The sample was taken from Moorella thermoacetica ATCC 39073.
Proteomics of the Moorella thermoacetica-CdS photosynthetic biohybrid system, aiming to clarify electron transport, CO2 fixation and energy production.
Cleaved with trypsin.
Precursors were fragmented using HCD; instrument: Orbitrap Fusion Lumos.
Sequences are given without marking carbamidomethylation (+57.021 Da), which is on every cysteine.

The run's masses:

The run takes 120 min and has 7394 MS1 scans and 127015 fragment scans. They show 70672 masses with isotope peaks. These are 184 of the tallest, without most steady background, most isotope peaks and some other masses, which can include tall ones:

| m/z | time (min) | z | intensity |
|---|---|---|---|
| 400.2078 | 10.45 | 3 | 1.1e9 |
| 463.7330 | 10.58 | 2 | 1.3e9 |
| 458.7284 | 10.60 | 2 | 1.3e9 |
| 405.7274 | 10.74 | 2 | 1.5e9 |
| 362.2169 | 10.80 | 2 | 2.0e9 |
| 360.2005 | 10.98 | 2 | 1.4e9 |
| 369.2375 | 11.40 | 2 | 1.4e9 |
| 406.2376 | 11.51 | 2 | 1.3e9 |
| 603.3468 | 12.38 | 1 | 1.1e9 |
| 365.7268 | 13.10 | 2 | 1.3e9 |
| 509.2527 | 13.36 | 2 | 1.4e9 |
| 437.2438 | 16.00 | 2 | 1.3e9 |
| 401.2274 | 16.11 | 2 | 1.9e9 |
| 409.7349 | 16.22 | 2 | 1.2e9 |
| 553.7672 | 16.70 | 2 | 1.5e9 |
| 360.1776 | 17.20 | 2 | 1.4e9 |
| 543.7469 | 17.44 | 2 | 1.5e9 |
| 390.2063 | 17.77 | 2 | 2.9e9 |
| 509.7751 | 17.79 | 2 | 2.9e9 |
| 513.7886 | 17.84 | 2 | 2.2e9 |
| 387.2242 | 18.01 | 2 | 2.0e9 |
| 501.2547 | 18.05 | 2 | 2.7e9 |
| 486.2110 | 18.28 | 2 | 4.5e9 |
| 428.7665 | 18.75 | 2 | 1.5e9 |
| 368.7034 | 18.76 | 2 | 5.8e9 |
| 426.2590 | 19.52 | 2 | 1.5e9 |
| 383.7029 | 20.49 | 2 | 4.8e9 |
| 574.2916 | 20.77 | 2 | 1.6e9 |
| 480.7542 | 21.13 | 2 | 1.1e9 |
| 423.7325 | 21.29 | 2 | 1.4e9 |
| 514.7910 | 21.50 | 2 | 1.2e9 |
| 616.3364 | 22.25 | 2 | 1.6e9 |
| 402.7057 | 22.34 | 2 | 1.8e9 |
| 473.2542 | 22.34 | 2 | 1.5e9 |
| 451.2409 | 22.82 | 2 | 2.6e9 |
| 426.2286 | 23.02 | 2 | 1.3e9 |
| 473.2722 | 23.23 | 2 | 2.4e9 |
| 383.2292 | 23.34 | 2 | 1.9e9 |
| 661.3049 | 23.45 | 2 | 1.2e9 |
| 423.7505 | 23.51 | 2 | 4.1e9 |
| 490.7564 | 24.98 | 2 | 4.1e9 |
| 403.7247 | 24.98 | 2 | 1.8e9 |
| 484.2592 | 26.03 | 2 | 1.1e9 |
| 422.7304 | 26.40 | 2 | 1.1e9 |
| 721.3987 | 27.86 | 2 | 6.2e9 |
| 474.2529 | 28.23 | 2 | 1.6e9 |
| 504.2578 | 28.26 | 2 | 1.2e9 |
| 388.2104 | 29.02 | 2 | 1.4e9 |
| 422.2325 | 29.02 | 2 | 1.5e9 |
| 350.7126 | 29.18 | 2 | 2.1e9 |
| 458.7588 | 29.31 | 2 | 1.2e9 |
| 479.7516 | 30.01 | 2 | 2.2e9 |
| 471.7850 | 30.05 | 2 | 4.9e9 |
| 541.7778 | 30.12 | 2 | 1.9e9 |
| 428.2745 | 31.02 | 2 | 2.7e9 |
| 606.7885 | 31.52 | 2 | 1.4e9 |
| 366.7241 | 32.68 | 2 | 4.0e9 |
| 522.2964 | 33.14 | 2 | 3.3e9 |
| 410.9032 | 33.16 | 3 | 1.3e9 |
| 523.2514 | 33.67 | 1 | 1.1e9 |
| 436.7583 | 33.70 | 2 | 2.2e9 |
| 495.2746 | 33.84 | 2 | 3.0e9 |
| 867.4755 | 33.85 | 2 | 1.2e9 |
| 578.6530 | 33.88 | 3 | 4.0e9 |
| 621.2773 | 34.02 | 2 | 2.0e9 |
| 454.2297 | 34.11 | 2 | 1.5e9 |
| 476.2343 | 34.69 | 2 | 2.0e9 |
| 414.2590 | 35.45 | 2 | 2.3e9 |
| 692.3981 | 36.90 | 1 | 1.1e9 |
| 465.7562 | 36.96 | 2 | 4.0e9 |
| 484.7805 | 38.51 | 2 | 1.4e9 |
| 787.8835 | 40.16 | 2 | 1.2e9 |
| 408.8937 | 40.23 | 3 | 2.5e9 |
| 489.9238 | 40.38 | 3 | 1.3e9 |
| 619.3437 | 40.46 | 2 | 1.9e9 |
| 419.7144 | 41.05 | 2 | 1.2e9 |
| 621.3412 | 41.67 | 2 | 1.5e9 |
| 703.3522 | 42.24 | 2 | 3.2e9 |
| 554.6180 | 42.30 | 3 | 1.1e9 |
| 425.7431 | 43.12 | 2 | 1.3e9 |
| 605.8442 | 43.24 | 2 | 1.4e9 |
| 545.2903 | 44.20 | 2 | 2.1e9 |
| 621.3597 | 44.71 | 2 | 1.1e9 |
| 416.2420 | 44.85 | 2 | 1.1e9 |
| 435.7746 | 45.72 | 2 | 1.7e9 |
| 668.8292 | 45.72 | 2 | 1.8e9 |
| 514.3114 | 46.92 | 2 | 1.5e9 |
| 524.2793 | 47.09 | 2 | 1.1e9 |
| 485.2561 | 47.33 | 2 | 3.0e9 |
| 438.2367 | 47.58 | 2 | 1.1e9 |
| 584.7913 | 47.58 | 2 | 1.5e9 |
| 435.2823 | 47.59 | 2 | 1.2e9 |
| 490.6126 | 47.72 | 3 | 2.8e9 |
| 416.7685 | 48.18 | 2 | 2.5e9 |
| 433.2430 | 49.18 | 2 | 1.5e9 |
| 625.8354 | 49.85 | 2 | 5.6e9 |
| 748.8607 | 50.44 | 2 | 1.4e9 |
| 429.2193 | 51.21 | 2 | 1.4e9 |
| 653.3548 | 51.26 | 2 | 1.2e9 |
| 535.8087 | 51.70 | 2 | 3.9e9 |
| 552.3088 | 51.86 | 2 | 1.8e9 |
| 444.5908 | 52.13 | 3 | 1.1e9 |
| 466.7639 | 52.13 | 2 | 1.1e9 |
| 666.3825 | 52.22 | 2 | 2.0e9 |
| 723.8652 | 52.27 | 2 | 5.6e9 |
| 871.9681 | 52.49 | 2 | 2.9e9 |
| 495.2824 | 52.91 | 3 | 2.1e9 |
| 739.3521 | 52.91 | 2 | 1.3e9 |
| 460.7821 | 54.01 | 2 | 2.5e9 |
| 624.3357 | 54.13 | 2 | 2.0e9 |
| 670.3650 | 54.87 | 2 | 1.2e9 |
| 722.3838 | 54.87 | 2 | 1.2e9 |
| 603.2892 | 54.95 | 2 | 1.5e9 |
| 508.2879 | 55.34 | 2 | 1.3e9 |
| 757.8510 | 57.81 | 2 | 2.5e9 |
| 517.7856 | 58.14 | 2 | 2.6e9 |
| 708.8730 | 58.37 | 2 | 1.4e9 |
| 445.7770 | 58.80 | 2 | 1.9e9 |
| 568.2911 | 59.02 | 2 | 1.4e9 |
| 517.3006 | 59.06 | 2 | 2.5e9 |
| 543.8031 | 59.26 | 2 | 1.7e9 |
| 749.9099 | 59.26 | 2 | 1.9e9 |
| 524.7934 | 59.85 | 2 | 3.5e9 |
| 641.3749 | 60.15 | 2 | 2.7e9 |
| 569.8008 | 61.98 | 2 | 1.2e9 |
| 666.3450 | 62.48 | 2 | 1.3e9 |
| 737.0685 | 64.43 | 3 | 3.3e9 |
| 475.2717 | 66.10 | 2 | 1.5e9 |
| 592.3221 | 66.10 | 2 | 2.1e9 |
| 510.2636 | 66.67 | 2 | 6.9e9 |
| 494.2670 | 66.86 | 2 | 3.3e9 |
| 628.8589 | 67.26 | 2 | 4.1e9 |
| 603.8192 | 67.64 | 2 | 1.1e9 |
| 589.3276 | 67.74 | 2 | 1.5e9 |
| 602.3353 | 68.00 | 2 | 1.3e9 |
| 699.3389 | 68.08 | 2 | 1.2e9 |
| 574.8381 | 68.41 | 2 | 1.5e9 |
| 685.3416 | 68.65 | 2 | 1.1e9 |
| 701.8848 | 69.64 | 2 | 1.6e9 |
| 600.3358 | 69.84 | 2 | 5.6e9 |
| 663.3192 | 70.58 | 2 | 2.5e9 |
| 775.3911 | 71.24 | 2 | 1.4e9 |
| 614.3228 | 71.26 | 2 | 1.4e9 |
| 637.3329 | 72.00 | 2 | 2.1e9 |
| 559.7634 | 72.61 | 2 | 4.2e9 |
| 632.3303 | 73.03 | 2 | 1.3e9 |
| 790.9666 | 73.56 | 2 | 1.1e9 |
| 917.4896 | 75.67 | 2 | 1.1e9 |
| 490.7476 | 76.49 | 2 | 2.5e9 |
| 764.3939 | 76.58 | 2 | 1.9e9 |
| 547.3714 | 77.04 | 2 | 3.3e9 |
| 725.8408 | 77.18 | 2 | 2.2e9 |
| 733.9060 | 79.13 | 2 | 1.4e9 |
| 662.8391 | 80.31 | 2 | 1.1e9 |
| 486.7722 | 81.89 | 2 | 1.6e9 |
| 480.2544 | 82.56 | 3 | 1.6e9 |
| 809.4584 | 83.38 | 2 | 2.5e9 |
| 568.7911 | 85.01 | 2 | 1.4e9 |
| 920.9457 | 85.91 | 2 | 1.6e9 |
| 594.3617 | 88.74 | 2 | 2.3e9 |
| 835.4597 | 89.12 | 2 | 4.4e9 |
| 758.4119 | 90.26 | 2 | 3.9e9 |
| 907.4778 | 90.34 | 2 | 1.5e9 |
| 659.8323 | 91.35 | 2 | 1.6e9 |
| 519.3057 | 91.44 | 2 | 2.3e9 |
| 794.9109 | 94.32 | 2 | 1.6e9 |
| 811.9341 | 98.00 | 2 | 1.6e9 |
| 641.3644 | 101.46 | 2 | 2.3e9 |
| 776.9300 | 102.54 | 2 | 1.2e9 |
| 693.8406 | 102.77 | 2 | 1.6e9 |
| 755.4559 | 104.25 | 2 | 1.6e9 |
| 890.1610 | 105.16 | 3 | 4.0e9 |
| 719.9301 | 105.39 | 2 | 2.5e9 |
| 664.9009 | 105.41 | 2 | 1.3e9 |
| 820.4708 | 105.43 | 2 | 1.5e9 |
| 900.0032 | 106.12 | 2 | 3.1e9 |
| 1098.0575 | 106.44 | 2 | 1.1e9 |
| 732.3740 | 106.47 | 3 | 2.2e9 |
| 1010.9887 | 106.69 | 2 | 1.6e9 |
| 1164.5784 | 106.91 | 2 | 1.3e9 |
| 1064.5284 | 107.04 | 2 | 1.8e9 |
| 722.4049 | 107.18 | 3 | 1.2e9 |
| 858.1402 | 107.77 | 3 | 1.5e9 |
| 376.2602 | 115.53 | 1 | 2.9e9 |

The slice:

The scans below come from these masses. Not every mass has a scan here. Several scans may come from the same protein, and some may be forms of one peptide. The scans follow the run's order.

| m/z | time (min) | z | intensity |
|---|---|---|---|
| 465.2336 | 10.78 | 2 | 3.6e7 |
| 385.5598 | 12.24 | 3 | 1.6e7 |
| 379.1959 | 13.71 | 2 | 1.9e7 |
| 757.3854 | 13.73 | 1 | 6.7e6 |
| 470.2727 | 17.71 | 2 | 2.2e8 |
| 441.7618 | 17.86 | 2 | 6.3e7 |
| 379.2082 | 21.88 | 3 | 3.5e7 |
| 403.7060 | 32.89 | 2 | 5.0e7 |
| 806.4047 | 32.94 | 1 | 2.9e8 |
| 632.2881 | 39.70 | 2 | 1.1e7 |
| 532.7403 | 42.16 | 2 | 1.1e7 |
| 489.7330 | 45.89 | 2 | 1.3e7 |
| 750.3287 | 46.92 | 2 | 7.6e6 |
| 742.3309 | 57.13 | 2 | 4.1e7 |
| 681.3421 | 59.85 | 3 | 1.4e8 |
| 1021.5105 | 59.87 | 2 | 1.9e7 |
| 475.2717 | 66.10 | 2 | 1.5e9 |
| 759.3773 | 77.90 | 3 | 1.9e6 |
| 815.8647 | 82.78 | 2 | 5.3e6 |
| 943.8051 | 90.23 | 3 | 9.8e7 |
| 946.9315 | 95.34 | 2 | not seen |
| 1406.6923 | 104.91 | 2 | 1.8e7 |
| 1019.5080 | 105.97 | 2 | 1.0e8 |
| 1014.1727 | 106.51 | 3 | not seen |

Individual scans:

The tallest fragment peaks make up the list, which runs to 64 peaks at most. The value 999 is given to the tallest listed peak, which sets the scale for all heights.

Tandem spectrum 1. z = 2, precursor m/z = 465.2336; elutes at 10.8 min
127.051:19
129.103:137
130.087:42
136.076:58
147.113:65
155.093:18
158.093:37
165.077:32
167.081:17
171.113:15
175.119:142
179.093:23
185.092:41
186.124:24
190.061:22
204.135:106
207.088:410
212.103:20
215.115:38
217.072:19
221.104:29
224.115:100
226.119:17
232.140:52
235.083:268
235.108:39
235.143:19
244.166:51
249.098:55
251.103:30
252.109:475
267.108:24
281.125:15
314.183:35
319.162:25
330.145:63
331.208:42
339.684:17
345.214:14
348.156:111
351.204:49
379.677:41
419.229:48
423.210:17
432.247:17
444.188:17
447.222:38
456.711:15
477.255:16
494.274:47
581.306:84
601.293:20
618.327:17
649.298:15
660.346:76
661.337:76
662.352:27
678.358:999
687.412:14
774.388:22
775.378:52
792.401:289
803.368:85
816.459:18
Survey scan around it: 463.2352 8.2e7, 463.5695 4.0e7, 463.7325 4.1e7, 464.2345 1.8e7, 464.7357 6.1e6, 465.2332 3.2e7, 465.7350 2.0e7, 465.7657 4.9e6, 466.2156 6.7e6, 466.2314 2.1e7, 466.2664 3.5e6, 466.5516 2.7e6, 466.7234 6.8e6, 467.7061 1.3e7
Suggested sequence: HNPSYVGR 99%
Source protein: Pyruvate:ferredoxin oxidoreductase (Moth_0064, Q2RMD6)
What each peak is: immonium Y = 136.076; y1-NH3 = 158.093; internal PS-H2O = 167.081; y1 = 175.119; internal PS = 185.092; internal NP = 212.103; y2-NH3 = 215.115; a2 = 224.115; y2 = 232.140; b2-NH3 = 235.083; internal SY = 251.103; b2 = 252.109; y3-NH3 = 314.183; internal PSY-H2O = 330.145; y3 = 331.208; y6(2+) = 339.684; internal PSY = 348.156; internal PSYV = 447.222; y4 = 494.274; y5 = 581.306; y6-H2O = 660.346; y6-NH3 = 661.337; y6 = 678.358; y7-H2O = 774.388; y7-NH3 = 775.378; y7 = 792.401

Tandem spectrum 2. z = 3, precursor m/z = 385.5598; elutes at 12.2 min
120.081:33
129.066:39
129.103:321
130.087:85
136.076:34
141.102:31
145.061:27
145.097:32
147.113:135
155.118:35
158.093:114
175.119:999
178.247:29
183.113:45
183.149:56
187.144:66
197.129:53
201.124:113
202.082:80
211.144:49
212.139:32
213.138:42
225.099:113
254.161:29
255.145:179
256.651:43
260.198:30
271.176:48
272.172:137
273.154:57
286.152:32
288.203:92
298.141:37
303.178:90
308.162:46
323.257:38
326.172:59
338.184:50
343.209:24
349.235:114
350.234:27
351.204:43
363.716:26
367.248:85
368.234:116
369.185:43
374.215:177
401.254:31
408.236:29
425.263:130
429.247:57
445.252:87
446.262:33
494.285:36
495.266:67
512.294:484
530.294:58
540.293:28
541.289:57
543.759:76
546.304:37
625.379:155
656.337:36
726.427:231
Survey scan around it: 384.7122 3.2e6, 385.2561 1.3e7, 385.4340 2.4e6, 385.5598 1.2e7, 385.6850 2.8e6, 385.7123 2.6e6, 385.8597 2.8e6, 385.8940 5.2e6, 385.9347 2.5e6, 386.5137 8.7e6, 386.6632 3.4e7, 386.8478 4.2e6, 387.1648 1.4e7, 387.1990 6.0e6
Suggested sequence: KSGGVTISHLR 99%
Source protein: Pyruvate:ferredoxin oxidoreductase (Moth_0064, Q2RMD6)
What each peak is: internal SG = 145.061; y1-NH3 = 158.093; y1 = 175.119; internal VT-H2O = 183.113; internal VT = 201.124; internal SGG = 202.082; internal SH = 225.099; b3-H2O = 255.145; y4(2+) = 256.651; y2-NH3 = 271.176; b3 = 273.154; y2 = 288.203; internal ISH = 338.184; y6(2+) = 363.716; a5 = 401.254; y3-NH3 = 408.236; y3 = 425.263; b5 = 429.247; y4-H2O = 494.285; y4-NH3 = 495.266; y4 = 512.294; b6 = 530.294; y5 = 625.379; y6 = 726.427

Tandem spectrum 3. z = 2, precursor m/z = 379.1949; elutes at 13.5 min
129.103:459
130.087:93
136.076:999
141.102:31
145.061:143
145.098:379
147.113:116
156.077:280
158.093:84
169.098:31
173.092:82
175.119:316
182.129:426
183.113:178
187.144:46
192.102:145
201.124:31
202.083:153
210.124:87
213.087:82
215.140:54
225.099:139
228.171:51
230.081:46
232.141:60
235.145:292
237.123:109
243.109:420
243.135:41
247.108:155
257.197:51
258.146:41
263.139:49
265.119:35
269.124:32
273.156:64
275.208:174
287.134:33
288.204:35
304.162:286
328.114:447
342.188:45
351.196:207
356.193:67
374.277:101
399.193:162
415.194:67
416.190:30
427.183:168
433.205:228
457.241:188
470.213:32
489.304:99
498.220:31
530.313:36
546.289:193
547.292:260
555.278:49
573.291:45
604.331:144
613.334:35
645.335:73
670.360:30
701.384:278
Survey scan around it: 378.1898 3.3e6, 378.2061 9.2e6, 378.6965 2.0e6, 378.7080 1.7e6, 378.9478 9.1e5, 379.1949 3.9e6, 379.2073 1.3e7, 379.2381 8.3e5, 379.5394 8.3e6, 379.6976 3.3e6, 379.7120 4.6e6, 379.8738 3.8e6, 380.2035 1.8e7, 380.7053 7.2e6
Suggested sequence: SGGVTISH 99%
Source protein: Pyruvate:ferredoxin oxidoreductase (Moth_0064, Q2RMD6)
What each peak is: b2 = 145.061; y1 = 156.077; b3 = 202.083; y2-H2O = 225.099; y2 = 243.109; y3 = 356.193; y4 = 457.241; y6 = 613.334; y7 = 670.360

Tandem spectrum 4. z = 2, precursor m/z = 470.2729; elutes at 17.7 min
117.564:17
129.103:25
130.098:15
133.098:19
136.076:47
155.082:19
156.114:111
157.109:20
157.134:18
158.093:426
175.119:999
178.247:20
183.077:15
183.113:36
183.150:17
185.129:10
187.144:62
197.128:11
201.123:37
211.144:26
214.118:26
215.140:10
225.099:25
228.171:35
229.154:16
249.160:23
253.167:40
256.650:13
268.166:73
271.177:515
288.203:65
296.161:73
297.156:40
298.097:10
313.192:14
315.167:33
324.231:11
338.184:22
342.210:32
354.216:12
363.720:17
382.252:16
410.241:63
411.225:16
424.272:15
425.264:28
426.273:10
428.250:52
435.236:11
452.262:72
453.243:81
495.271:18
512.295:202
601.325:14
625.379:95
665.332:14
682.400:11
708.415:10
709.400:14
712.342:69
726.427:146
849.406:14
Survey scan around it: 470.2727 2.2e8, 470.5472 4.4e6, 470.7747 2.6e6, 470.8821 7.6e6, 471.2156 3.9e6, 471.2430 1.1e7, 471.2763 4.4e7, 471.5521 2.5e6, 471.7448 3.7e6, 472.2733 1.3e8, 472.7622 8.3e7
Against scan 2, the neutral mass is about 215.13 Da lighter. The peaks in common include that scan's y1, y2, y3, y4, y4(2+), y5, y6 and y6(2+). Shifted by that mass: that scan's b5 to 214.118 (b3 here), b6 to 315.167 (b4 here).
Suggested sequence: GGVTISHLR 99%
Source protein: Pyruvate:ferredoxin oxidoreductase (Moth_0064, Q2RMD6)
What each peak is: y1-H2O = 157.109; y1-NH3 = 158.093; y1 = 175.119; internal VT-H2O = 183.113; internal TI-CO = 187.144; internal TI-H2O = 197.128; internal VT = 201.123; b3 = 214.118; internal TI = 215.140; internal SH = 225.099; y4(2+) = 256.650; y2-NH3 = 271.177; y2 = 288.203; b4-H2O = 297.156; y5(2+) = 313.192; b4 = 315.167; internal ISH = 338.184; y6(2+) = 363.720; b5-H2O = 410.241; y3 = 425.264; b5 = 428.250; y4-NH3 = 495.271; y4 = 512.295; y5 = 625.379; y6-H2O = 708.415; y6-NH3 = 709.400; y6 = 726.427

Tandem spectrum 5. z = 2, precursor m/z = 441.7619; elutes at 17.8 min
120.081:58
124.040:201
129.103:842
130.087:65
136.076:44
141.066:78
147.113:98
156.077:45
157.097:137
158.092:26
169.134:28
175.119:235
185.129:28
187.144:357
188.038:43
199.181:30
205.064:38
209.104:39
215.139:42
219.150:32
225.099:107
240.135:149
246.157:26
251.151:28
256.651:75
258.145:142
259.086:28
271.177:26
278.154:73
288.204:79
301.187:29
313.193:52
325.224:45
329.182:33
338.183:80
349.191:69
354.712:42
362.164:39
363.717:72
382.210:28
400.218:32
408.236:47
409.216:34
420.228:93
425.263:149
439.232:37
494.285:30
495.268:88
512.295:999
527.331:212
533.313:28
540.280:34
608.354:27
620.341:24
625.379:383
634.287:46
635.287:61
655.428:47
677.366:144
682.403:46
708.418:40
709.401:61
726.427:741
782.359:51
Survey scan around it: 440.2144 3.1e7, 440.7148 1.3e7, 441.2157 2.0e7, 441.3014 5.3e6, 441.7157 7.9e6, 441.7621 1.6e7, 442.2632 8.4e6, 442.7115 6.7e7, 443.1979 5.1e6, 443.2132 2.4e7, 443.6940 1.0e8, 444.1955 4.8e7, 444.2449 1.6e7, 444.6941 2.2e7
Against scan 4, this peptide measures about 57.02 Da lighter. Shared peaks include that scan's y2, y3, y4, y4(2+), y5, y5(2+), y6 and y6(2+). Shifted by that mass: that scan's b3 to 157.097 (b2 here), b4 to 258.145 (b3 here).
Suggested sequence: GVTISHLR 99%
Source protein: Pyruvate:ferredoxin oxidoreductase (Moth_0064, Q2RMD6)
What each peak is: a2 = 129.103; b2 = 157.097; y1-NH3 = 158.092; y1 = 175.119; internal TI-CO = 187.144; internal TI = 215.139; internal SH = 225.099; b3-H2O = 240.135; internal HL = 251.151; y4(2+) = 256.651; b3 = 258.145; y2-NH3 = 271.177; y2 = 288.204; y5(2+) = 313.193; internal ISH = 338.183; y6(2+) = 363.717; y3-NH3 = 408.236; y3 = 425.263; internal TISH = 439.232; y4-H2O = 494.285; y4-NH3 = 495.268; y4 = 512.295; y5-NH3 = 608.354; y5 = 625.379; y6-NH3 = 709.401; y6 = 726.427

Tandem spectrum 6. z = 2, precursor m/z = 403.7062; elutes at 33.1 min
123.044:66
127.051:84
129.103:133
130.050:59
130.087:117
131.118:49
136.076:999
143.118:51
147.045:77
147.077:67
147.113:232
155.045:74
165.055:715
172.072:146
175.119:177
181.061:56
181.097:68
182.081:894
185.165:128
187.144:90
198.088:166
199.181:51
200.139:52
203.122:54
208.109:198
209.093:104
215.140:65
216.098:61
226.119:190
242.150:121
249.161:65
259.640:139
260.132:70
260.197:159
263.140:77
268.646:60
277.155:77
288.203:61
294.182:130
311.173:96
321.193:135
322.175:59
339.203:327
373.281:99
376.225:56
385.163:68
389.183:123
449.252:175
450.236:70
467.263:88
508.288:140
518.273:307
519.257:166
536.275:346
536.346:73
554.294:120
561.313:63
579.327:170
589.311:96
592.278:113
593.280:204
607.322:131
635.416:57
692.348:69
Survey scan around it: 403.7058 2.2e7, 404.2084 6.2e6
Suggested sequence: QPIQSAY 98%
Source protein: Pyruvate:ferredoxin oxidoreductase (Moth_0064, Q2RMD6)
What each peak is: immonium Y = 136.076; y1 = 182.081; internal QS-H2O = 198.088; b2-H2O = 208.109; b2-NH3 = 209.093; internal QS = 216.098; b2 = 226.119; internal IQ = 242.150; b3-H2O = 321.193; b3-NH3 = 322.175; b3 = 339.203; b4-H2O = 449.252; b4-NH3 = 450.236; b4 = 467.263; b5 = 554.294; b6-H2O = 607.322

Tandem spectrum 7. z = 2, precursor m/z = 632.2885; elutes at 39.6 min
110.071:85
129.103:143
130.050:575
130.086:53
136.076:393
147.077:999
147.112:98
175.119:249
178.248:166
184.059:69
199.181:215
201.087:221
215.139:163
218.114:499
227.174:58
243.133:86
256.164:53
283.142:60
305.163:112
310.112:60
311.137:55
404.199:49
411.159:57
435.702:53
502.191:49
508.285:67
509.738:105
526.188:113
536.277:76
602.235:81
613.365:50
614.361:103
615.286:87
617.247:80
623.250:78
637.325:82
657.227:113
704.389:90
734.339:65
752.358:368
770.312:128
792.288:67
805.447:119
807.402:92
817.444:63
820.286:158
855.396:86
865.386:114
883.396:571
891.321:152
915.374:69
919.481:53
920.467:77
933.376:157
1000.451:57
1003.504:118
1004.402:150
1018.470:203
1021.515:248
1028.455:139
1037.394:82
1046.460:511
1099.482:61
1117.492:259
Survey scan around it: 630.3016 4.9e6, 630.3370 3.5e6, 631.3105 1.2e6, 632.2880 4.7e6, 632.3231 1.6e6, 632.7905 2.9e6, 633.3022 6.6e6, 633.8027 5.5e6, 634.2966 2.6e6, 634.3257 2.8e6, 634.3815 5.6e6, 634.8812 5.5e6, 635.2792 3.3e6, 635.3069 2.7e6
Suggested sequence: IIGDHTDMYAQ 99%
Source protein: Pyruvate:ferredoxin oxidoreductase (Moth_0064, Q2RMD6)
What each peak is: immonium H = 110.071; y1-NH3 = 130.050; immonium Y = 136.076; y1 = 147.077; a2 = 199.181; y2-NH3 = 201.087; y2 = 218.114; b2 = 227.174; internal GDH = 310.112; internal GDHT = 411.159; a5 = 508.285; b5 = 536.277; b6 = 637.325; b7-H2O = 734.339; b7 = 752.358; a8 = 855.396; b8-H2O = 865.386; b8 = 883.396; b9-H2O = 1028.455; y9 = 1037.394; b9 = 1046.460; b10-H2O = 1099.482; b10 = 1117.492

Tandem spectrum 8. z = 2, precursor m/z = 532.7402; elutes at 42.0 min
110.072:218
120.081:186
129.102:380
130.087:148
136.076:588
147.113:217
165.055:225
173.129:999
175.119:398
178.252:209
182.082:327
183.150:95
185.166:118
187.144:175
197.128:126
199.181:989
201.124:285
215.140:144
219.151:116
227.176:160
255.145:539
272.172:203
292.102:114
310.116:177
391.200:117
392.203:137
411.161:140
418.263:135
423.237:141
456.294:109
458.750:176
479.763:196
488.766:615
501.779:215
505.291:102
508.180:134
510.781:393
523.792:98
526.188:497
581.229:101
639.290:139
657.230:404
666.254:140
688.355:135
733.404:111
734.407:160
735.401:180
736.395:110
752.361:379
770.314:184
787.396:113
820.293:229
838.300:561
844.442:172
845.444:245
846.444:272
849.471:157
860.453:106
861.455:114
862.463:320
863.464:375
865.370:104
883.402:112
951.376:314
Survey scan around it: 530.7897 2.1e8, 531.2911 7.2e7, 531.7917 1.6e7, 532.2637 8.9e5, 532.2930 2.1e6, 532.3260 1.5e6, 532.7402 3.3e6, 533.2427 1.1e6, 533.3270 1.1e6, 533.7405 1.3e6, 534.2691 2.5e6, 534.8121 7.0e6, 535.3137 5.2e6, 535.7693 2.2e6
Against scan 7, the neutral mass is about 199.10 Da lighter. Recurring here: that scan's b2, b7 and b8. Shifted by that mass: scan 7's y9 to 838.300 (y7 here).
Suggested sequence: IIGDHTDMY 98%
Source protein: Pyruvate:ferredoxin oxidoreductase (Moth_0064, Q2RMD6)
What each peak is: immonium H = 110.072; immonium Y = 136.076; y1 = 182.082; a2 = 199.181; b2 = 227.176; internal GDH = 310.116; internal GDHT = 411.161; y5 = 666.254; b7 = 752.361; y7-H2O = 820.293; y7 = 838.300; b8 = 883.402; y8 = 951.376

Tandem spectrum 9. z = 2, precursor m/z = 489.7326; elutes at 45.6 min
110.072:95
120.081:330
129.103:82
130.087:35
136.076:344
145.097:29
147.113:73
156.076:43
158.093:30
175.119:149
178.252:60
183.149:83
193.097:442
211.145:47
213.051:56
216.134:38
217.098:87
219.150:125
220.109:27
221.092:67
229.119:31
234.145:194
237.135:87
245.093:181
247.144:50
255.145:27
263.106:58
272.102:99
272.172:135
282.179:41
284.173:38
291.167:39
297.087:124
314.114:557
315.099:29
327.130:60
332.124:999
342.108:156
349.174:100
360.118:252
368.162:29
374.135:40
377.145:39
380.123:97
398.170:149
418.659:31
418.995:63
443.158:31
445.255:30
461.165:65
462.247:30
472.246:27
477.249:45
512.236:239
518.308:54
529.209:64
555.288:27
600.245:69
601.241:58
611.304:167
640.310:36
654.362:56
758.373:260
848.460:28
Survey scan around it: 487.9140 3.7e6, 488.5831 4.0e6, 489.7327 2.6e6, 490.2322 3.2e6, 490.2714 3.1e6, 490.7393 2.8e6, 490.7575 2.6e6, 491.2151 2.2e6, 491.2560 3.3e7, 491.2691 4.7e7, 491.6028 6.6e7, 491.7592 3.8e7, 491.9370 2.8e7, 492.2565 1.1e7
Suggested sequence: GYFVYDSK 99%
Source protein: Pyruvate:ferredoxin oxidoreductase (Moth_0064, Q2RMD6)
What each peak is: immonium F = 120.081; y1-H2O = 129.103; y1-NH3 = 130.087; immonium Y = 136.076; y1 = 147.113; a2 = 193.097; y2-H2O = 216.134; b2 = 221.092; y2 = 234.145; y3 = 349.174; b3 = 368.162; y4 = 512.236; y5 = 611.304; y6 = 758.373

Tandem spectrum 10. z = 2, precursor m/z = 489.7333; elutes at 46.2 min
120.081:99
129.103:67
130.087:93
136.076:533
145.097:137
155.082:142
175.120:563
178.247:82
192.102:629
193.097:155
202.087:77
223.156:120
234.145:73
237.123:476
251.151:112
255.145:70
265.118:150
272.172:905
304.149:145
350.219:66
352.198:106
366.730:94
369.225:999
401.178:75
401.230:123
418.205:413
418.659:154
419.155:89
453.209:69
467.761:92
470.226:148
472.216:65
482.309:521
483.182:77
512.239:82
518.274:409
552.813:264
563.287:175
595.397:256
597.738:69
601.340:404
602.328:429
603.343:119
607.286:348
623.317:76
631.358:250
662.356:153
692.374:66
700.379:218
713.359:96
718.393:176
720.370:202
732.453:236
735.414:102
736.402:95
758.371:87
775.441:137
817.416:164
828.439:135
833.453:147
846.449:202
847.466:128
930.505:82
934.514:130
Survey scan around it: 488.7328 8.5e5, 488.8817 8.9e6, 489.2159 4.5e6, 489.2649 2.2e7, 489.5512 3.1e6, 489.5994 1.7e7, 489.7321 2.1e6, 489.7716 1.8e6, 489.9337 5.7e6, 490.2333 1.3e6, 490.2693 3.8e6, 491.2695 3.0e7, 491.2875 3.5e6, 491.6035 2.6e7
Suggested sequence: GYFVYDSK 45%; else none of these 55%
Source protein: Pyruvate:ferredoxin oxidoreductase (Moth_0064, Q2RMD6), if the peptide is right
What each peak is: immonium F = 120.081; y1-H2O = 129.103; y1-NH3 = 130.087; immonium Y = 136.076; a2 = 193.097; y2 = 234.145; y4 = 512.239; y6 = 758.371

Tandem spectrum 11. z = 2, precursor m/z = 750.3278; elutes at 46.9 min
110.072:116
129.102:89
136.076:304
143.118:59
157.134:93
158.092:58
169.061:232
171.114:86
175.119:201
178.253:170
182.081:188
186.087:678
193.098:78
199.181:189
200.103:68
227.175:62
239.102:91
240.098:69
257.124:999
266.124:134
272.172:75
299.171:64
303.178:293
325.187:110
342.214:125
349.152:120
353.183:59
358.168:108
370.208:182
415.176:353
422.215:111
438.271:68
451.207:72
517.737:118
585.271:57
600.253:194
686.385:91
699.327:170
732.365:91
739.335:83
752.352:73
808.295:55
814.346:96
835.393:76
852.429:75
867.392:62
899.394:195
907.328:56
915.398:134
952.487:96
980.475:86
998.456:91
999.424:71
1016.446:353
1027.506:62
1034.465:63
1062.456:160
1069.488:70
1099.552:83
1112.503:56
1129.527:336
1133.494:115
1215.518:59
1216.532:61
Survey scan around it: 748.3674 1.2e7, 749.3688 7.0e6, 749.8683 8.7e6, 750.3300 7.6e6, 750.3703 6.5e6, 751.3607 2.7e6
Against scan 8, the neutral mass is about 435.18 Da heavier. Shared peaks include scan 8's b2, b7 and y1.
Suggested sequence: IIGDHTDM[Oxidation]YAQGY 90%
Source protein: Pyruvate:ferredoxin oxidoreductase (Moth_0064, Q2RMD6)
What each peak is: immonium H = 110.072; immonium Y = 136.076; y1 = 182.081; a2 = 199.181; b2 = 227.175; y2 = 239.102; y3-H2O = 349.152; b7 = 752.352; b8-CH4SO = 835.393; b8 = 899.394; b9-CH4SO = 998.456; a9 = 1034.465; b9 = 1062.456; b10-CH4SO = 1069.488; b10 = 1133.494

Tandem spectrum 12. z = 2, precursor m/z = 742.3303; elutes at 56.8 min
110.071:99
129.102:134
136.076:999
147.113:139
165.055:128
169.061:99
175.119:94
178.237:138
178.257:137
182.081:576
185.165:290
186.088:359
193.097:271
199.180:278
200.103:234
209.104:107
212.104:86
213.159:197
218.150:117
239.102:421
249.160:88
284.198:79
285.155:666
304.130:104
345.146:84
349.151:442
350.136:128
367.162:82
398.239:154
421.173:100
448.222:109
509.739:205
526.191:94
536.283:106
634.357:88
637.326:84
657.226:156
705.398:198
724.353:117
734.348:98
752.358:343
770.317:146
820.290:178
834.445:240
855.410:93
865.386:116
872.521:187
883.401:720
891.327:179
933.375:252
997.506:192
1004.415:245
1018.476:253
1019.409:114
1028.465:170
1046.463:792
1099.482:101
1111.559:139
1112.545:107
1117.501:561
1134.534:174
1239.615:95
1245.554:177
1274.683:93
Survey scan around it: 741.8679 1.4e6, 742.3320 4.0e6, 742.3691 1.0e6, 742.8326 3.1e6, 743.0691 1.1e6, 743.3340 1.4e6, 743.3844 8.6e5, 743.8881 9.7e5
Relative to scan 11, this peptide measures about 16.00 Da lighter. Shared peaks include that scan's b7, y1 and y2. Moved by the same mass: scan 11's b8 to 883.401, b9 to 1046.463, b10 to 1117.501.
Suggested sequence: IIGDHTDMYAQGY 99%
Source protein: Pyruvate:ferredoxin oxidoreductase (Moth_0064, Q2RMD6)
What each peak is: immonium H = 110.071; immonium Y = 136.076; y1 = 182.081; internal QG = 186.088; a2 = 199.180; internal AQ = 200.103; y2 = 239.102; b3 = 284.198; y3-H2O = 349.151; y3-NH3 = 350.136; y3 = 367.162; y4-NH3 = 421.173; b5 = 536.283; b6 = 637.326; b7-H2O = 734.348; b7 = 752.358; a8 = 855.410; b8-H2O = 865.386; b8 = 883.401; b9 = 1046.463; b10-H2O = 1099.482; b10 = 1117.501; b11 = 1245.554

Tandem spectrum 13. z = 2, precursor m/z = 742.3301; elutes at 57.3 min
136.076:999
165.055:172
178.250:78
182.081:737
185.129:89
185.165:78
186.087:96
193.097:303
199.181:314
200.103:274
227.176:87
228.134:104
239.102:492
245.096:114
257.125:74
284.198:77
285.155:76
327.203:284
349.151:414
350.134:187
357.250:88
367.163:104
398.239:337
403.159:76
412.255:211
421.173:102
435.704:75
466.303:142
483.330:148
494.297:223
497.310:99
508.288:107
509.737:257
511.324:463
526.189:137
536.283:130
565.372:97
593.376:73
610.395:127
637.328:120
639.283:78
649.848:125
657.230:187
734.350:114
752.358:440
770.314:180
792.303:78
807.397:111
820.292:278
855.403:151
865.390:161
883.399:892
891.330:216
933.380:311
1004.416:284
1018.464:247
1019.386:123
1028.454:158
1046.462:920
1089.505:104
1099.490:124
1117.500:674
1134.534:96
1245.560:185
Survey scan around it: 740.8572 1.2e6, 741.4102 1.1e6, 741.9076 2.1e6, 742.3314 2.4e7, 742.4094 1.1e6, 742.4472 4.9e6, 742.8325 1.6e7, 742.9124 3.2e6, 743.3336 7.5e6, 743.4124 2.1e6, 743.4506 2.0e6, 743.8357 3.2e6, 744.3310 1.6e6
Same precursor as scan 12 and at about the same time. The peaks in common include scan 12's b7, b8, b9, b10, b11, y1, y2 and y3.
Suggested sequence: IIGDHTDMYAQGY 99%
Source protein: Pyruvate:ferredoxin oxidoreductase (Moth_0064, Q2RMD6)
What each peak is: immonium Y = 136.076; y1 = 182.081; internal QG = 186.087; a2 = 199.181; internal AQ = 200.103; b2 = 227.176; y2 = 239.102; internal AQG = 257.125; b3 = 284.198; y3-H2O = 349.151; y3-NH3 = 350.134; y3 = 367.163; y4-NH3 = 421.173; a5 = 508.288; b5 = 536.283; b6 = 637.328; b7-H2O = 734.350; b7 = 752.358; a8 = 855.403; b8-H2O = 865.390; b8 = 883.399; a9 = 1018.464; b9-H2O = 1028.454; b9 = 1046.462; a10 = 1089.505; b10-H2O = 1099.490; b10 = 1117.500; b11 = 1245.560

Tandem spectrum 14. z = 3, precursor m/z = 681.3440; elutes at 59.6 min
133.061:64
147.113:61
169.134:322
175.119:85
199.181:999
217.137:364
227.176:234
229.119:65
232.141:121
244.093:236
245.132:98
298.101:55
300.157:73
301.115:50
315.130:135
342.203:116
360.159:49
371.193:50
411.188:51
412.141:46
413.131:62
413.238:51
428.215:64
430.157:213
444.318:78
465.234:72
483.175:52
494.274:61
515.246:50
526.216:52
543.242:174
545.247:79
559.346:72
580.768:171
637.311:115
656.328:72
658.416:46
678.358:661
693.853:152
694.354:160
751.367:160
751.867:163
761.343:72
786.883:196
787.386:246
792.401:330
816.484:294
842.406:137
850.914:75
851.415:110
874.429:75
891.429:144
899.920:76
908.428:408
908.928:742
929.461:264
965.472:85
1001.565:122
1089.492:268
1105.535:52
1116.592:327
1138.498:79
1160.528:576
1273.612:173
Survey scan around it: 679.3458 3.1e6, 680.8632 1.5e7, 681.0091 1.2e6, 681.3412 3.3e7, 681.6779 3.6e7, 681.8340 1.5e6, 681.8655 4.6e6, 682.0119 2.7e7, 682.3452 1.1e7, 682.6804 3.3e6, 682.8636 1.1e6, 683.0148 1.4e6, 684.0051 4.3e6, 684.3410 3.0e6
Compared with scan 1, the neutral mass is about 1112.56 Da heavier. Recurring here: that scan's y1, y2, y4, y6 and y7.
Suggested sequence: LIDQADLIACHNPSYVGR 99%
Source protein: Pyruvate:ferredoxin oxidoreductase (Moth_0064, Q2RMD6)
What each peak is: y1 = 175.119; a2 = 199.181; b2 = 227.176; internal ID = 229.119; y2 = 232.141; internal DQ = 244.093; internal ADL = 300.157; internal DQA = 315.130; b3 = 342.203; internal CHN = 412.141; internal ADLI = 413.238; internal IDQA = 428.215; internal DQAD = 430.157; y8(2+) = 465.234; internal ACHN = 483.175; y4 = 494.274; y9(2+) = 545.247; y10(2+) = 580.768; y11(2+) = 637.311; b6 = 656.328; y6 = 678.358; y12(2+) = 693.853; y12(2+) isotope = 694.354; y13(2+) = 751.367; y13(2+) isotope = 751.867; y14(2+) = 786.883; y14(2+) isotope = 787.386; y7 = 792.401; y15-NH3(2+) = 842.406; y15(2+) = 850.914; y15(2+) isotope = 851.415; y16-NH3(2+) = 899.920; y16(2+) = 908.428; y16(2+) isotope = 908.928; y8 = 929.461; y9 = 1089.492; y10 = 1160.528; y11 = 1273.612

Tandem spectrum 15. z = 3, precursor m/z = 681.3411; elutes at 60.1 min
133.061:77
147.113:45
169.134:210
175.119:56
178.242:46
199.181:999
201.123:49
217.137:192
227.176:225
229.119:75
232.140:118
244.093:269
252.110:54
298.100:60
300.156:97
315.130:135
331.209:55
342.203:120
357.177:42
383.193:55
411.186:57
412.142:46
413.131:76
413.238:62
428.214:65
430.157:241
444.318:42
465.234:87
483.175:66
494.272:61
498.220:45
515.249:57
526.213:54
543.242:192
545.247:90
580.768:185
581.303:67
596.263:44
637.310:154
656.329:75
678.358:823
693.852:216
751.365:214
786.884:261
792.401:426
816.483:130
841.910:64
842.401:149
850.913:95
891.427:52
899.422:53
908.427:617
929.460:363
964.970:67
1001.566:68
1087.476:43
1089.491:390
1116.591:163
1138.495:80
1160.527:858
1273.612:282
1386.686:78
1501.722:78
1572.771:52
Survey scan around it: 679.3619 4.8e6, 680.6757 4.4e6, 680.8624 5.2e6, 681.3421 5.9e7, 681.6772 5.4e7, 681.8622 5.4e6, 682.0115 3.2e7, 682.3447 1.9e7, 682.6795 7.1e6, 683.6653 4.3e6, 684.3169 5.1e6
Same precursor as scan 14 and at about the same time. Shared peaks include scan 14's y10(2+), y11, y11(2+), y12(2+), y13(2+), y14(2+), y15(2+) and y16(2+).
Suggested sequence: LIDQADLIACHNPSYVGR 99%
Source protein: Pyruvate:ferredoxin oxidoreductase (Moth_0064, Q2RMD6)
What each peak is: y1 = 175.119; a2 = 199.181; internal ID-CO = 201.123; b2 = 227.176; internal ID = 229.119; y2 = 232.140; internal DQ = 244.093; internal HN = 252.110; internal CH = 298.100; internal ADL = 300.156; internal DQA = 315.130; y3 = 331.209; b3 = 342.203; internal IDQ = 357.177; internal CHN = 412.142; internal ADLI = 413.238; internal IDQA = 428.214; internal DQAD = 430.157; y8(2+) = 465.234; internal ACHN = 483.175; y4 = 494.272; y9(2+) = 545.247; y10(2+) = 580.768; y5 = 581.303; y11(2+) = 637.310; b6 = 656.329; y6 = 678.358; y12(2+) = 693.852; y13(2+) = 751.365; y14(2+) = 786.884; y7 = 792.401; y15-H2O(2+) = 841.910; y15-NH3(2+) = 842.401; y15(2+) = 850.913; y16-H2O(2+) = 899.422; y16(2+) = 908.427; y8 = 929.460; y17(2+) = 964.970; y9 = 1089.491; y10 = 1160.527; y11 = 1273.612; y12 = 1386.686; y13 = 1501.722; y14 = 1572.771

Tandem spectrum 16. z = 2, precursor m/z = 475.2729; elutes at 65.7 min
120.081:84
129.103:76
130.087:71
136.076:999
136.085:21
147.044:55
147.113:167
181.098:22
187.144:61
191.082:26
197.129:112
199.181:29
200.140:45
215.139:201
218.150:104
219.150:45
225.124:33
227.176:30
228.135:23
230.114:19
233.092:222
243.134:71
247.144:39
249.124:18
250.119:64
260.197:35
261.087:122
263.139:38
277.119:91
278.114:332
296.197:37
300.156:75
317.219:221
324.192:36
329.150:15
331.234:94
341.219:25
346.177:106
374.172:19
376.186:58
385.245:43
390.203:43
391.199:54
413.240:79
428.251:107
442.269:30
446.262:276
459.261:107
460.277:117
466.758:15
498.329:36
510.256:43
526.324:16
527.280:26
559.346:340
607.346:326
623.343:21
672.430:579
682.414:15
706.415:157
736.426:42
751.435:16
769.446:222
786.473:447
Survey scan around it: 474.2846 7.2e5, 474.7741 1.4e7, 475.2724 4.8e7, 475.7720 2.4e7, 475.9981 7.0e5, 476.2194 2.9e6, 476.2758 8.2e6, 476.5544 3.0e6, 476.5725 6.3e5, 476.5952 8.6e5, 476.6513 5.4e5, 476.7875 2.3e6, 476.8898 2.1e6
Suggested sequence: YNLLEGIK 99%
Source protein: Pyruvate:ferredoxin oxidoreductase (Moth_0064, Q2RMD6)
What each peak is: y1-H2O = 129.103; y1-NH3 = 130.087; immonium Y = 136.076; y1 = 147.113; internal LL-CO = 199.181; internal NL-CO = 200.140; internal LE-CO = 215.139; internal LE-H2O = 225.124; internal LL = 227.176; internal NL = 228.135; internal LE = 243.134; a2 = 250.119; y2 = 260.197; b2-NH3 = 261.087; b2 = 278.114; internal LEG = 300.156; y3 = 317.219; internal NLL = 341.219; b3-NH3 = 374.172; b3 = 391.199; internal LLEG = 413.240; y4-H2O = 428.251; y4 = 446.262; parent-NH3(2+) = 466.758; y5 = 559.346; y6 = 672.430; y7-NH3 = 769.446; y7 = 786.473

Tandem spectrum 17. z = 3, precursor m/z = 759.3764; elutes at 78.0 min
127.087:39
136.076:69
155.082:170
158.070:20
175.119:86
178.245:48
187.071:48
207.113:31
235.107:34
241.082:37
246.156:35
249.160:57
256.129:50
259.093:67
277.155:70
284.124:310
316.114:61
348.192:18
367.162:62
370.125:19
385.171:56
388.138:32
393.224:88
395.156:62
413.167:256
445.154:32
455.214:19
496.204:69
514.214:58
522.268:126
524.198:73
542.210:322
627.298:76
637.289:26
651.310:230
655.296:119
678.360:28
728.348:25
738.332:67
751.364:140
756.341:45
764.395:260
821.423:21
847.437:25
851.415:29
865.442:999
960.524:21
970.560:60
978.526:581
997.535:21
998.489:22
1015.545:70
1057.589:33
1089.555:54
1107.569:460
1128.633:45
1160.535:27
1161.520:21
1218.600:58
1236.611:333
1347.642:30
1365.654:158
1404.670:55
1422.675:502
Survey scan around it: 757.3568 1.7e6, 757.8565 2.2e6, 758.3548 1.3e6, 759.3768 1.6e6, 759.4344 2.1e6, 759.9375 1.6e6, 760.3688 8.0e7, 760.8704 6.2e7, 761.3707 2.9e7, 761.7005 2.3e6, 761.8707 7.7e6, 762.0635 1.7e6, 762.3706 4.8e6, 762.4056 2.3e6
Against scan 14, the neutral mass is about 234.10 Da heavier. Shared peaks include scan 14's y1, y6, y10 and y13(2+).
Suggested sequence: AYLIDQADLIACHNPSYVGR 55%; else none of these 45%
Source protein: Pyruvate:ferredoxin oxidoreductase (Moth_0064, Q2RMD6), if the peptide is right
What each peak is: immonium Y = 136.076; y1 = 175.119; a2 = 207.113; b2 = 235.107; b3 = 348.192; y6 = 678.360; y13(2+) = 751.364; y10 = 1160.535

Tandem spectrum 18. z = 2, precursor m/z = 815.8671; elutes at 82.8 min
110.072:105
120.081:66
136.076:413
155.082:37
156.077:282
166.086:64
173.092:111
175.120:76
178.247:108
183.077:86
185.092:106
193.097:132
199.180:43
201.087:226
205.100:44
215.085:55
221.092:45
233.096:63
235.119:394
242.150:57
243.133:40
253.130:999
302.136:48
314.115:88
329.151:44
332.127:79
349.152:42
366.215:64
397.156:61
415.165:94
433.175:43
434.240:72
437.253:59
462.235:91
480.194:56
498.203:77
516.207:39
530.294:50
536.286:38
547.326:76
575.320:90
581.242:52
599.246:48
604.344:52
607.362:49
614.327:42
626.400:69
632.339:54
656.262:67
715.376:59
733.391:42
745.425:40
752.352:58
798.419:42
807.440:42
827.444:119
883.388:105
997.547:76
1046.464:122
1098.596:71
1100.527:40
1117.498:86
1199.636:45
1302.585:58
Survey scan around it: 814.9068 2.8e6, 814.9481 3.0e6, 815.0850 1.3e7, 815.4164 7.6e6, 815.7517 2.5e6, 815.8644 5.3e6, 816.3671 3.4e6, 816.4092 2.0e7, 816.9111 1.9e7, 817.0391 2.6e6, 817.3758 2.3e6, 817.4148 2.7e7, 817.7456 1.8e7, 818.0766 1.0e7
Against scan 12, this peptide measures about 147.07 Da heavier. The peaks in common include scan 12's b5, b7, b8, b9 and b10. Moved by the same mass: scan 12's y1 to 329.151 (y2 here).
Suggested sequence: IIGDHTDMYAQGYF 85%; else none of these 15%
Source protein: Pyruvate:ferredoxin oxidoreductase (Moth_0064, Q2RMD6)
What each peak is: immonium H = 110.072; immonium F = 120.081; immonium Y = 136.076; y1 = 166.086; a2 = 199.180; y2 = 329.151; b5 = 536.286; b7 = 752.352; b8 = 883.388; b9 = 1046.464; b10 = 1117.498; b12 = 1302.585

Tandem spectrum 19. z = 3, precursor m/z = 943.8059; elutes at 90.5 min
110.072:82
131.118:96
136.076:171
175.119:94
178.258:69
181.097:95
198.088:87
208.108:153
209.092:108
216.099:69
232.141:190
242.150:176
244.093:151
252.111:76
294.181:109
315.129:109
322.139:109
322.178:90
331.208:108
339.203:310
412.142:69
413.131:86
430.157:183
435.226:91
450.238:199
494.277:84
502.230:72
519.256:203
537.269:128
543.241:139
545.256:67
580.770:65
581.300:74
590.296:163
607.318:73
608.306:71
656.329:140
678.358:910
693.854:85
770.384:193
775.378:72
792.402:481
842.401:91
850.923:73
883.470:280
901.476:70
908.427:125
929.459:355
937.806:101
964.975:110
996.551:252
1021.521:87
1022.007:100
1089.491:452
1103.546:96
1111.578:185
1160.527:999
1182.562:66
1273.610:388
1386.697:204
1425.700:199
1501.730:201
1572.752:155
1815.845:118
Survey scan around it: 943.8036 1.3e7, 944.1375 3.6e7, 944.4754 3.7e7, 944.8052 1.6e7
Relative to scan 14, this peptide measures about 787.39 Da heavier. The peaks in common include that scan's y9, y9(2+), y10, y10(2+), y11, y12(2+), y15(2+) and y16(2+).
Suggested sequence: QPIQSAYLIDQADLIACHNPSYVGR 99%
Source protein: Pyruvate:ferredoxin oxidoreductase (Moth_0064, Q2RMD6)
What each peak is: immonium H = 110.072; immonium Y = 136.076; y1 = 175.119; internal QS-H2O = 198.088; b2-H2O = 208.108; b2-NH3 = 209.092; internal QS = 216.099; y2 = 232.141; internal IQ = 242.150; internal DQ = 244.093; internal HN = 252.111; internal DQA = 315.129; internal SAY = 322.139; b3-NH3 = 322.178; y3 = 331.208; b3 = 339.203; internal CHN = 412.142; internal DQAD = 430.157; internal SAYL = 435.226; b4-NH3 = 450.238; y4 = 494.277; b5-NH3 = 537.269; y9(2+) = 545.256; y10(2+) = 580.770; y5 = 581.300; b6-H2O = 607.318; b6-NH3 = 608.306; y6 = 678.358; y12(2+) = 693.854; b7-H2O = 770.384; y7-NH3 = 775.378; y7 = 792.402; y15-NH3(2+) = 842.401; y15(2+) = 850.923; b8-H2O = 883.470; b8 = 901.476; y16(2+) = 908.427; y8 = 929.459; parent-H2O(3+) = 937.806; y17(2+) = 964.975; b9-H2O = 996.551; y18(2+) = 1021.521; y9 = 1089.491; b10-H2O = 1111.578; y10 = 1160.527; y11 = 1273.610; y12 = 1386.697; b13-H2O = 1425.700; y13 = 1501.730; y14 = 1572.752; y16 = 1815.845

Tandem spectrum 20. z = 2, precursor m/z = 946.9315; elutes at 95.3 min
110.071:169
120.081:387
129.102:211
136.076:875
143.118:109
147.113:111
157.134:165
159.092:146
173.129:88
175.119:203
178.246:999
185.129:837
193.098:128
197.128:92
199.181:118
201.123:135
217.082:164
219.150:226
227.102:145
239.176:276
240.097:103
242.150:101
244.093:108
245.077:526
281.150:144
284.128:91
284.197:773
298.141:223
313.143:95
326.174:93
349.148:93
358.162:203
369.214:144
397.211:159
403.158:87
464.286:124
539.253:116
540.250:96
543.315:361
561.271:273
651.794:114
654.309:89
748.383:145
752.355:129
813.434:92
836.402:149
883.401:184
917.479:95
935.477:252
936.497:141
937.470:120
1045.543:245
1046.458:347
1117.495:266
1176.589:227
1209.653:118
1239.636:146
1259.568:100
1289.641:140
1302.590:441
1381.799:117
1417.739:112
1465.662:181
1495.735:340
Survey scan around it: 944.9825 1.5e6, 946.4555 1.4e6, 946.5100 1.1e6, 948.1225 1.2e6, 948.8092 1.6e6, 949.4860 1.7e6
Relative to scan 18, the neutral mass is about 262.13 Da heavier. Shared peaks include scan 18's b7, b8, b9, b10 and b12.
Suggested sequence: IIGDHTDMYAQGYFVY 99%
Source protein: Pyruvate:ferredoxin oxidoreductase (Moth_0064, Q2RMD6)
What each peak is: immonium H = 110.071; immonium F = 120.081; immonium Y = 136.076; a2 = 199.181; y2 = 281.150; b3 = 284.197; b12(2+) = 651.794; b7 = 752.355; b8 = 883.401; b9 = 1046.458; b10 = 1117.495; b12 = 1302.590; b13 = 1465.662

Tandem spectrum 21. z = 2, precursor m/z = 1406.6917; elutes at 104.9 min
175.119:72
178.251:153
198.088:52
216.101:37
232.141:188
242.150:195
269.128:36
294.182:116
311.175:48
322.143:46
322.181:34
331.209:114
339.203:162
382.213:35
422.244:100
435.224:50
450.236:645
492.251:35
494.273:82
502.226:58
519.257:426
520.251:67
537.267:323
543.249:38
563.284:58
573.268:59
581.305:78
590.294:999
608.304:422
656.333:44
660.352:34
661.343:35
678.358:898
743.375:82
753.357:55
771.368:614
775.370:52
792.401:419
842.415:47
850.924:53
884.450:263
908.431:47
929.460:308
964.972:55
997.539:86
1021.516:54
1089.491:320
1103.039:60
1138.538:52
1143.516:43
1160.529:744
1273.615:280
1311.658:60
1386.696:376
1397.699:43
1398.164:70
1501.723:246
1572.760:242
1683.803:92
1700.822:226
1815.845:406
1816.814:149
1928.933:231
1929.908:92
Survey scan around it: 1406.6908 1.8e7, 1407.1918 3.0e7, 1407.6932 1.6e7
Against scan 19, this peptide measures about 17.03 Da lighter. Shared peaks include that scan's y11, y12, y13, y14, y16, y16(2+), y17(2+) and y18(2+). Shifted by that mass: scan 19's b8 to 884.450.
Suggested sequence: [Gln->pyro-Glu]-QPIQSAYLIDQADLIACHNPSYVGR 99%
Source protein: Pyruvate:ferredoxin oxidoreductase (Moth_0064, Q2RMD6)
What each peak is: y1 = 175.119; y2 = 232.141; internal IQ = 242.150; a3 = 294.182; y3 = 331.209; internal PIQ = 339.203; internal SAYL = 435.224; b4 = 450.236; y4 = 494.273; b5-H2O = 519.257; b5 = 537.267; y5 = 581.305; b6-H2O = 590.294; b6 = 608.304; y6-H2O = 660.352; y6 = 678.358; a7 = 743.375; b7-H2O = 753.357; b7 = 771.368; y7-NH3 = 775.370; y7 = 792.401; b8 = 884.450; y16(2+) = 908.431; y8 = 929.460; y17(2+) = 964.972; b9 = 997.539; y18(2+) = 1021.516; y9 = 1089.491; y19(2+) = 1103.039; y10 = 1160.529; y11 = 1273.615; b12 = 1311.658; y12 = 1386.696; y13 = 1501.723; y14 = 1572.760; y15-NH3 = 1683.803; y15 = 1700.822; y16 = 1815.845; y17 = 1928.933

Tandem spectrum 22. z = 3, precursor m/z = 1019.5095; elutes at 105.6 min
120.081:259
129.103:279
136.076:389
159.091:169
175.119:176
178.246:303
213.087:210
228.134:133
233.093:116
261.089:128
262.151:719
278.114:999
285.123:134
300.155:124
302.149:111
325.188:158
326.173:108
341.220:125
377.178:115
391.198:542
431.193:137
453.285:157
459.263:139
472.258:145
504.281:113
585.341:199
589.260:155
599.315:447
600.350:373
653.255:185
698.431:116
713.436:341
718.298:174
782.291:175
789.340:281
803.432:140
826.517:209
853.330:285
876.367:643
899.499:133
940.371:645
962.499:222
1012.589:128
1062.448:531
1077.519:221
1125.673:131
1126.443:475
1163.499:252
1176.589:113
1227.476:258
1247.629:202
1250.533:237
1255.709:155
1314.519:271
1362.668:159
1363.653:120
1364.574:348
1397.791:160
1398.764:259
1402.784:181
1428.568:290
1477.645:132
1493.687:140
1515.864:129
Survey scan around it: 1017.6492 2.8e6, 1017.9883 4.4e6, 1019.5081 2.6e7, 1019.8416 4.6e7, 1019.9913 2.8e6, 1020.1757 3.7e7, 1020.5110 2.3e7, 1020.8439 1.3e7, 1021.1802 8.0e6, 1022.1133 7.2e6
Suggested sequence: YNLLEGIKPGGIFLLNSTWSAEEM[Oxidation]DSR 99%
Source protein: Pyruvate:ferredoxin oxidoreductase (Moth_0064, Q2RMD6)
What each peak is: immonium F = 120.081; immonium Y = 136.076; immonium W = 159.091; y1 = 175.119; internal NL = 228.134; b2-NH3 = 261.089; y2 = 262.151; b2 = 278.114; internal LEG = 300.155; internal PGGI = 325.188; internal NLL = 341.220; y3 = 377.178; b3 = 391.198; internal PGGIF = 472.258; b4 = 504.281; internal PGGIFL = 585.341; y5-CH4SO = 589.260; y5 = 653.255; y6-CH4SO = 718.298; y6 = 782.291; y7-CH4SO = 789.340; b7 = 803.432; y7 = 853.330; y8-CH4SO = 876.367; y8 = 940.371; y9-CH4SO = 1062.448; y9 = 1126.443; y10-CH4SO = 1163.499; y10 = 1227.476; y11-CH4SO = 1250.533; b12 = 1255.709; y11 = 1314.519; y12-CH4SO = 1364.574; b13 = 1402.784; y12 = 1428.568; b14 = 1515.864
Another precursor seems to contribute: VWELM[Oxidation]DAVDSYIPTPER, charge 2, m/z 1018.99; its peaks: y5 = 599.315; y8 = 962.499; y9 = 1077.519; y10 = 1176.589; y11 = 1247.629

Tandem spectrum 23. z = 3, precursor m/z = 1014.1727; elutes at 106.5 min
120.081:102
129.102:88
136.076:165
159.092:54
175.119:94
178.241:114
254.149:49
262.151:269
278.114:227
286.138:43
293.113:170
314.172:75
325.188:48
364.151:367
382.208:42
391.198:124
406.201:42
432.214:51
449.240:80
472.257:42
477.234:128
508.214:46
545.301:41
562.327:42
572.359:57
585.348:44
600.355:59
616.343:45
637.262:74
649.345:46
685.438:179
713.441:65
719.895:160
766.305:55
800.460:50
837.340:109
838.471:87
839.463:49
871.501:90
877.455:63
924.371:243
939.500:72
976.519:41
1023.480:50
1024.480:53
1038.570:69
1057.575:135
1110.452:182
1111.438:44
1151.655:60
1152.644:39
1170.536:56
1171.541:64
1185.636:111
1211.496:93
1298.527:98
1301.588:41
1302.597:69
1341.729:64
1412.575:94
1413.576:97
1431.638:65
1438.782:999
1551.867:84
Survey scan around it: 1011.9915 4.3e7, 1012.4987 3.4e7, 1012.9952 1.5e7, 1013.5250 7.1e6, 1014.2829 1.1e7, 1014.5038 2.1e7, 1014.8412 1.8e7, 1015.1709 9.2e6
Compared with scan 22, this peptide measures about 16.01 Da lighter. The peaks in common include that scan's b2, b3, y1 and y2. Shifted by that mass: scan 22's y8 to 924.371, y9 to 1110.452, y11 to 1298.527, y12 to 1412.575.
Suggested sequence: YNLLEGIKPGGIFLLNSTWSAEEMDSR 99%
Source protein: Pyruvate:ferredoxin oxidoreductase (Moth_0064, Q2RMD6)
What each peak is: immonium F = 120.081; immonium Y = 136.076; immonium W = 159.092; y1 = 175.119; y2 = 262.151; b2 = 278.114; internal PGGI = 325.188; b3 = 391.198; internal PGGIF = 472.257; y4 = 508.214; y5 = 637.262; y6 = 766.305; y7 = 837.340; y8 = 924.371; y9 = 1110.452; y10 = 1211.496; y11 = 1298.527; y12 = 1412.575; y12 isotope = 1413.576
Another precursor seems to contribute: YEALLPGVQWADIGQVLR, charge 2, m/z 1014.56; its peaks: b2 = 293.113; b3 = 364.151; b4 = 477.234; y6 = 685.438; y7 = 800.460; y8 = 871.501; y9 = 1057.575; y10 = 1185.636; y12 = 1341.729; y13 = 1438.782; y14 = 1551.867

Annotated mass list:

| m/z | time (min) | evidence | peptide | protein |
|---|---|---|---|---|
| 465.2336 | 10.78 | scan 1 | HNPSYVGR | Moth_0064 |
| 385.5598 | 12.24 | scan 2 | KSGGVTISHLR | Moth_0064 |
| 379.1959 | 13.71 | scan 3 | SGGVTISH | Moth_0064 |
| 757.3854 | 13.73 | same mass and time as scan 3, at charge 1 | SGGVTISH | Moth_0064 |
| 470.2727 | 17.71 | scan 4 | GGVTISHLR | Moth_0064 |
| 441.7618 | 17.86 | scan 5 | GVTISHLR | Moth_0064 |
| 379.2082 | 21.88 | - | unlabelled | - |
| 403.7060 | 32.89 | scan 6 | QPIQSAY | Moth_0064 |
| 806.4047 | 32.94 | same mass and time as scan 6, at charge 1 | QPIQSAY | Moth_0064 |
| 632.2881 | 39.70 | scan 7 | IIGDHTDMYAQ | Moth_0064 |
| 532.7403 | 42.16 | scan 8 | IIGDHTDMY | Moth_0064 |
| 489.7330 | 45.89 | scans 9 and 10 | GYFVYDSK | Moth_0064 |
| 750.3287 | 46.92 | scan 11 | IIGDHTDM[Oxidation]YAQGY | Moth_0064 |
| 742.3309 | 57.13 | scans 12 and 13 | IIGDHTDMYAQGY | Moth_0064 |
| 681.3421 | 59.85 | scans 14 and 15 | LIDQADLIACHNPSYVGR | Moth_0064 |
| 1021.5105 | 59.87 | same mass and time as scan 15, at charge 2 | LIDQADLIACHNPSYVGR | Moth_0064 |
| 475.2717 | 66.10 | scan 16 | YNLLEGIK | Moth_0064 |
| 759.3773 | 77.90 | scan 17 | AYLIDQADLIACHNPSYVGR (uncertain) | Moth_0064, if the peptide is right |
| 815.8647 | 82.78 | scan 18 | IIGDHTDMYAQGYF | Moth_0064 |
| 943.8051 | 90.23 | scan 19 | QPIQSAYLIDQADLIACHNPSYVGR | Moth_0064 |
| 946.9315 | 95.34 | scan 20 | IIGDHTDMYAQGYFVY | Moth_0064 |
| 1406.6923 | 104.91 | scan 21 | [Gln->pyro-Glu]-QPIQSAYLIDQADLIACHNPSYVGR | Moth_0064 |
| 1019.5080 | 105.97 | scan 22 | YNLLEGIKPGGIFLLNSTWSAEEM[Oxidation]DSR | Moth_0064 |
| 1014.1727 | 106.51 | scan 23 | YNLLEGIKPGGIFLLNSTWSAEEMDSR | Moth_0064 |

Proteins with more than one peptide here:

- Scans 1, 2, 3, 4, 5, 6, 7, 8, 9, 11, 12, 13, 14, 15, 16, 18, 19, 20, 21, 22 and 23: 16 peptides of Pyruvate:ferredoxin oxidoreductase (Moth_0064, Q2RMD6). These scans cover residues 437-466 and 470-521 of its 1171 residues. Scans 10 and 17 may belong here too.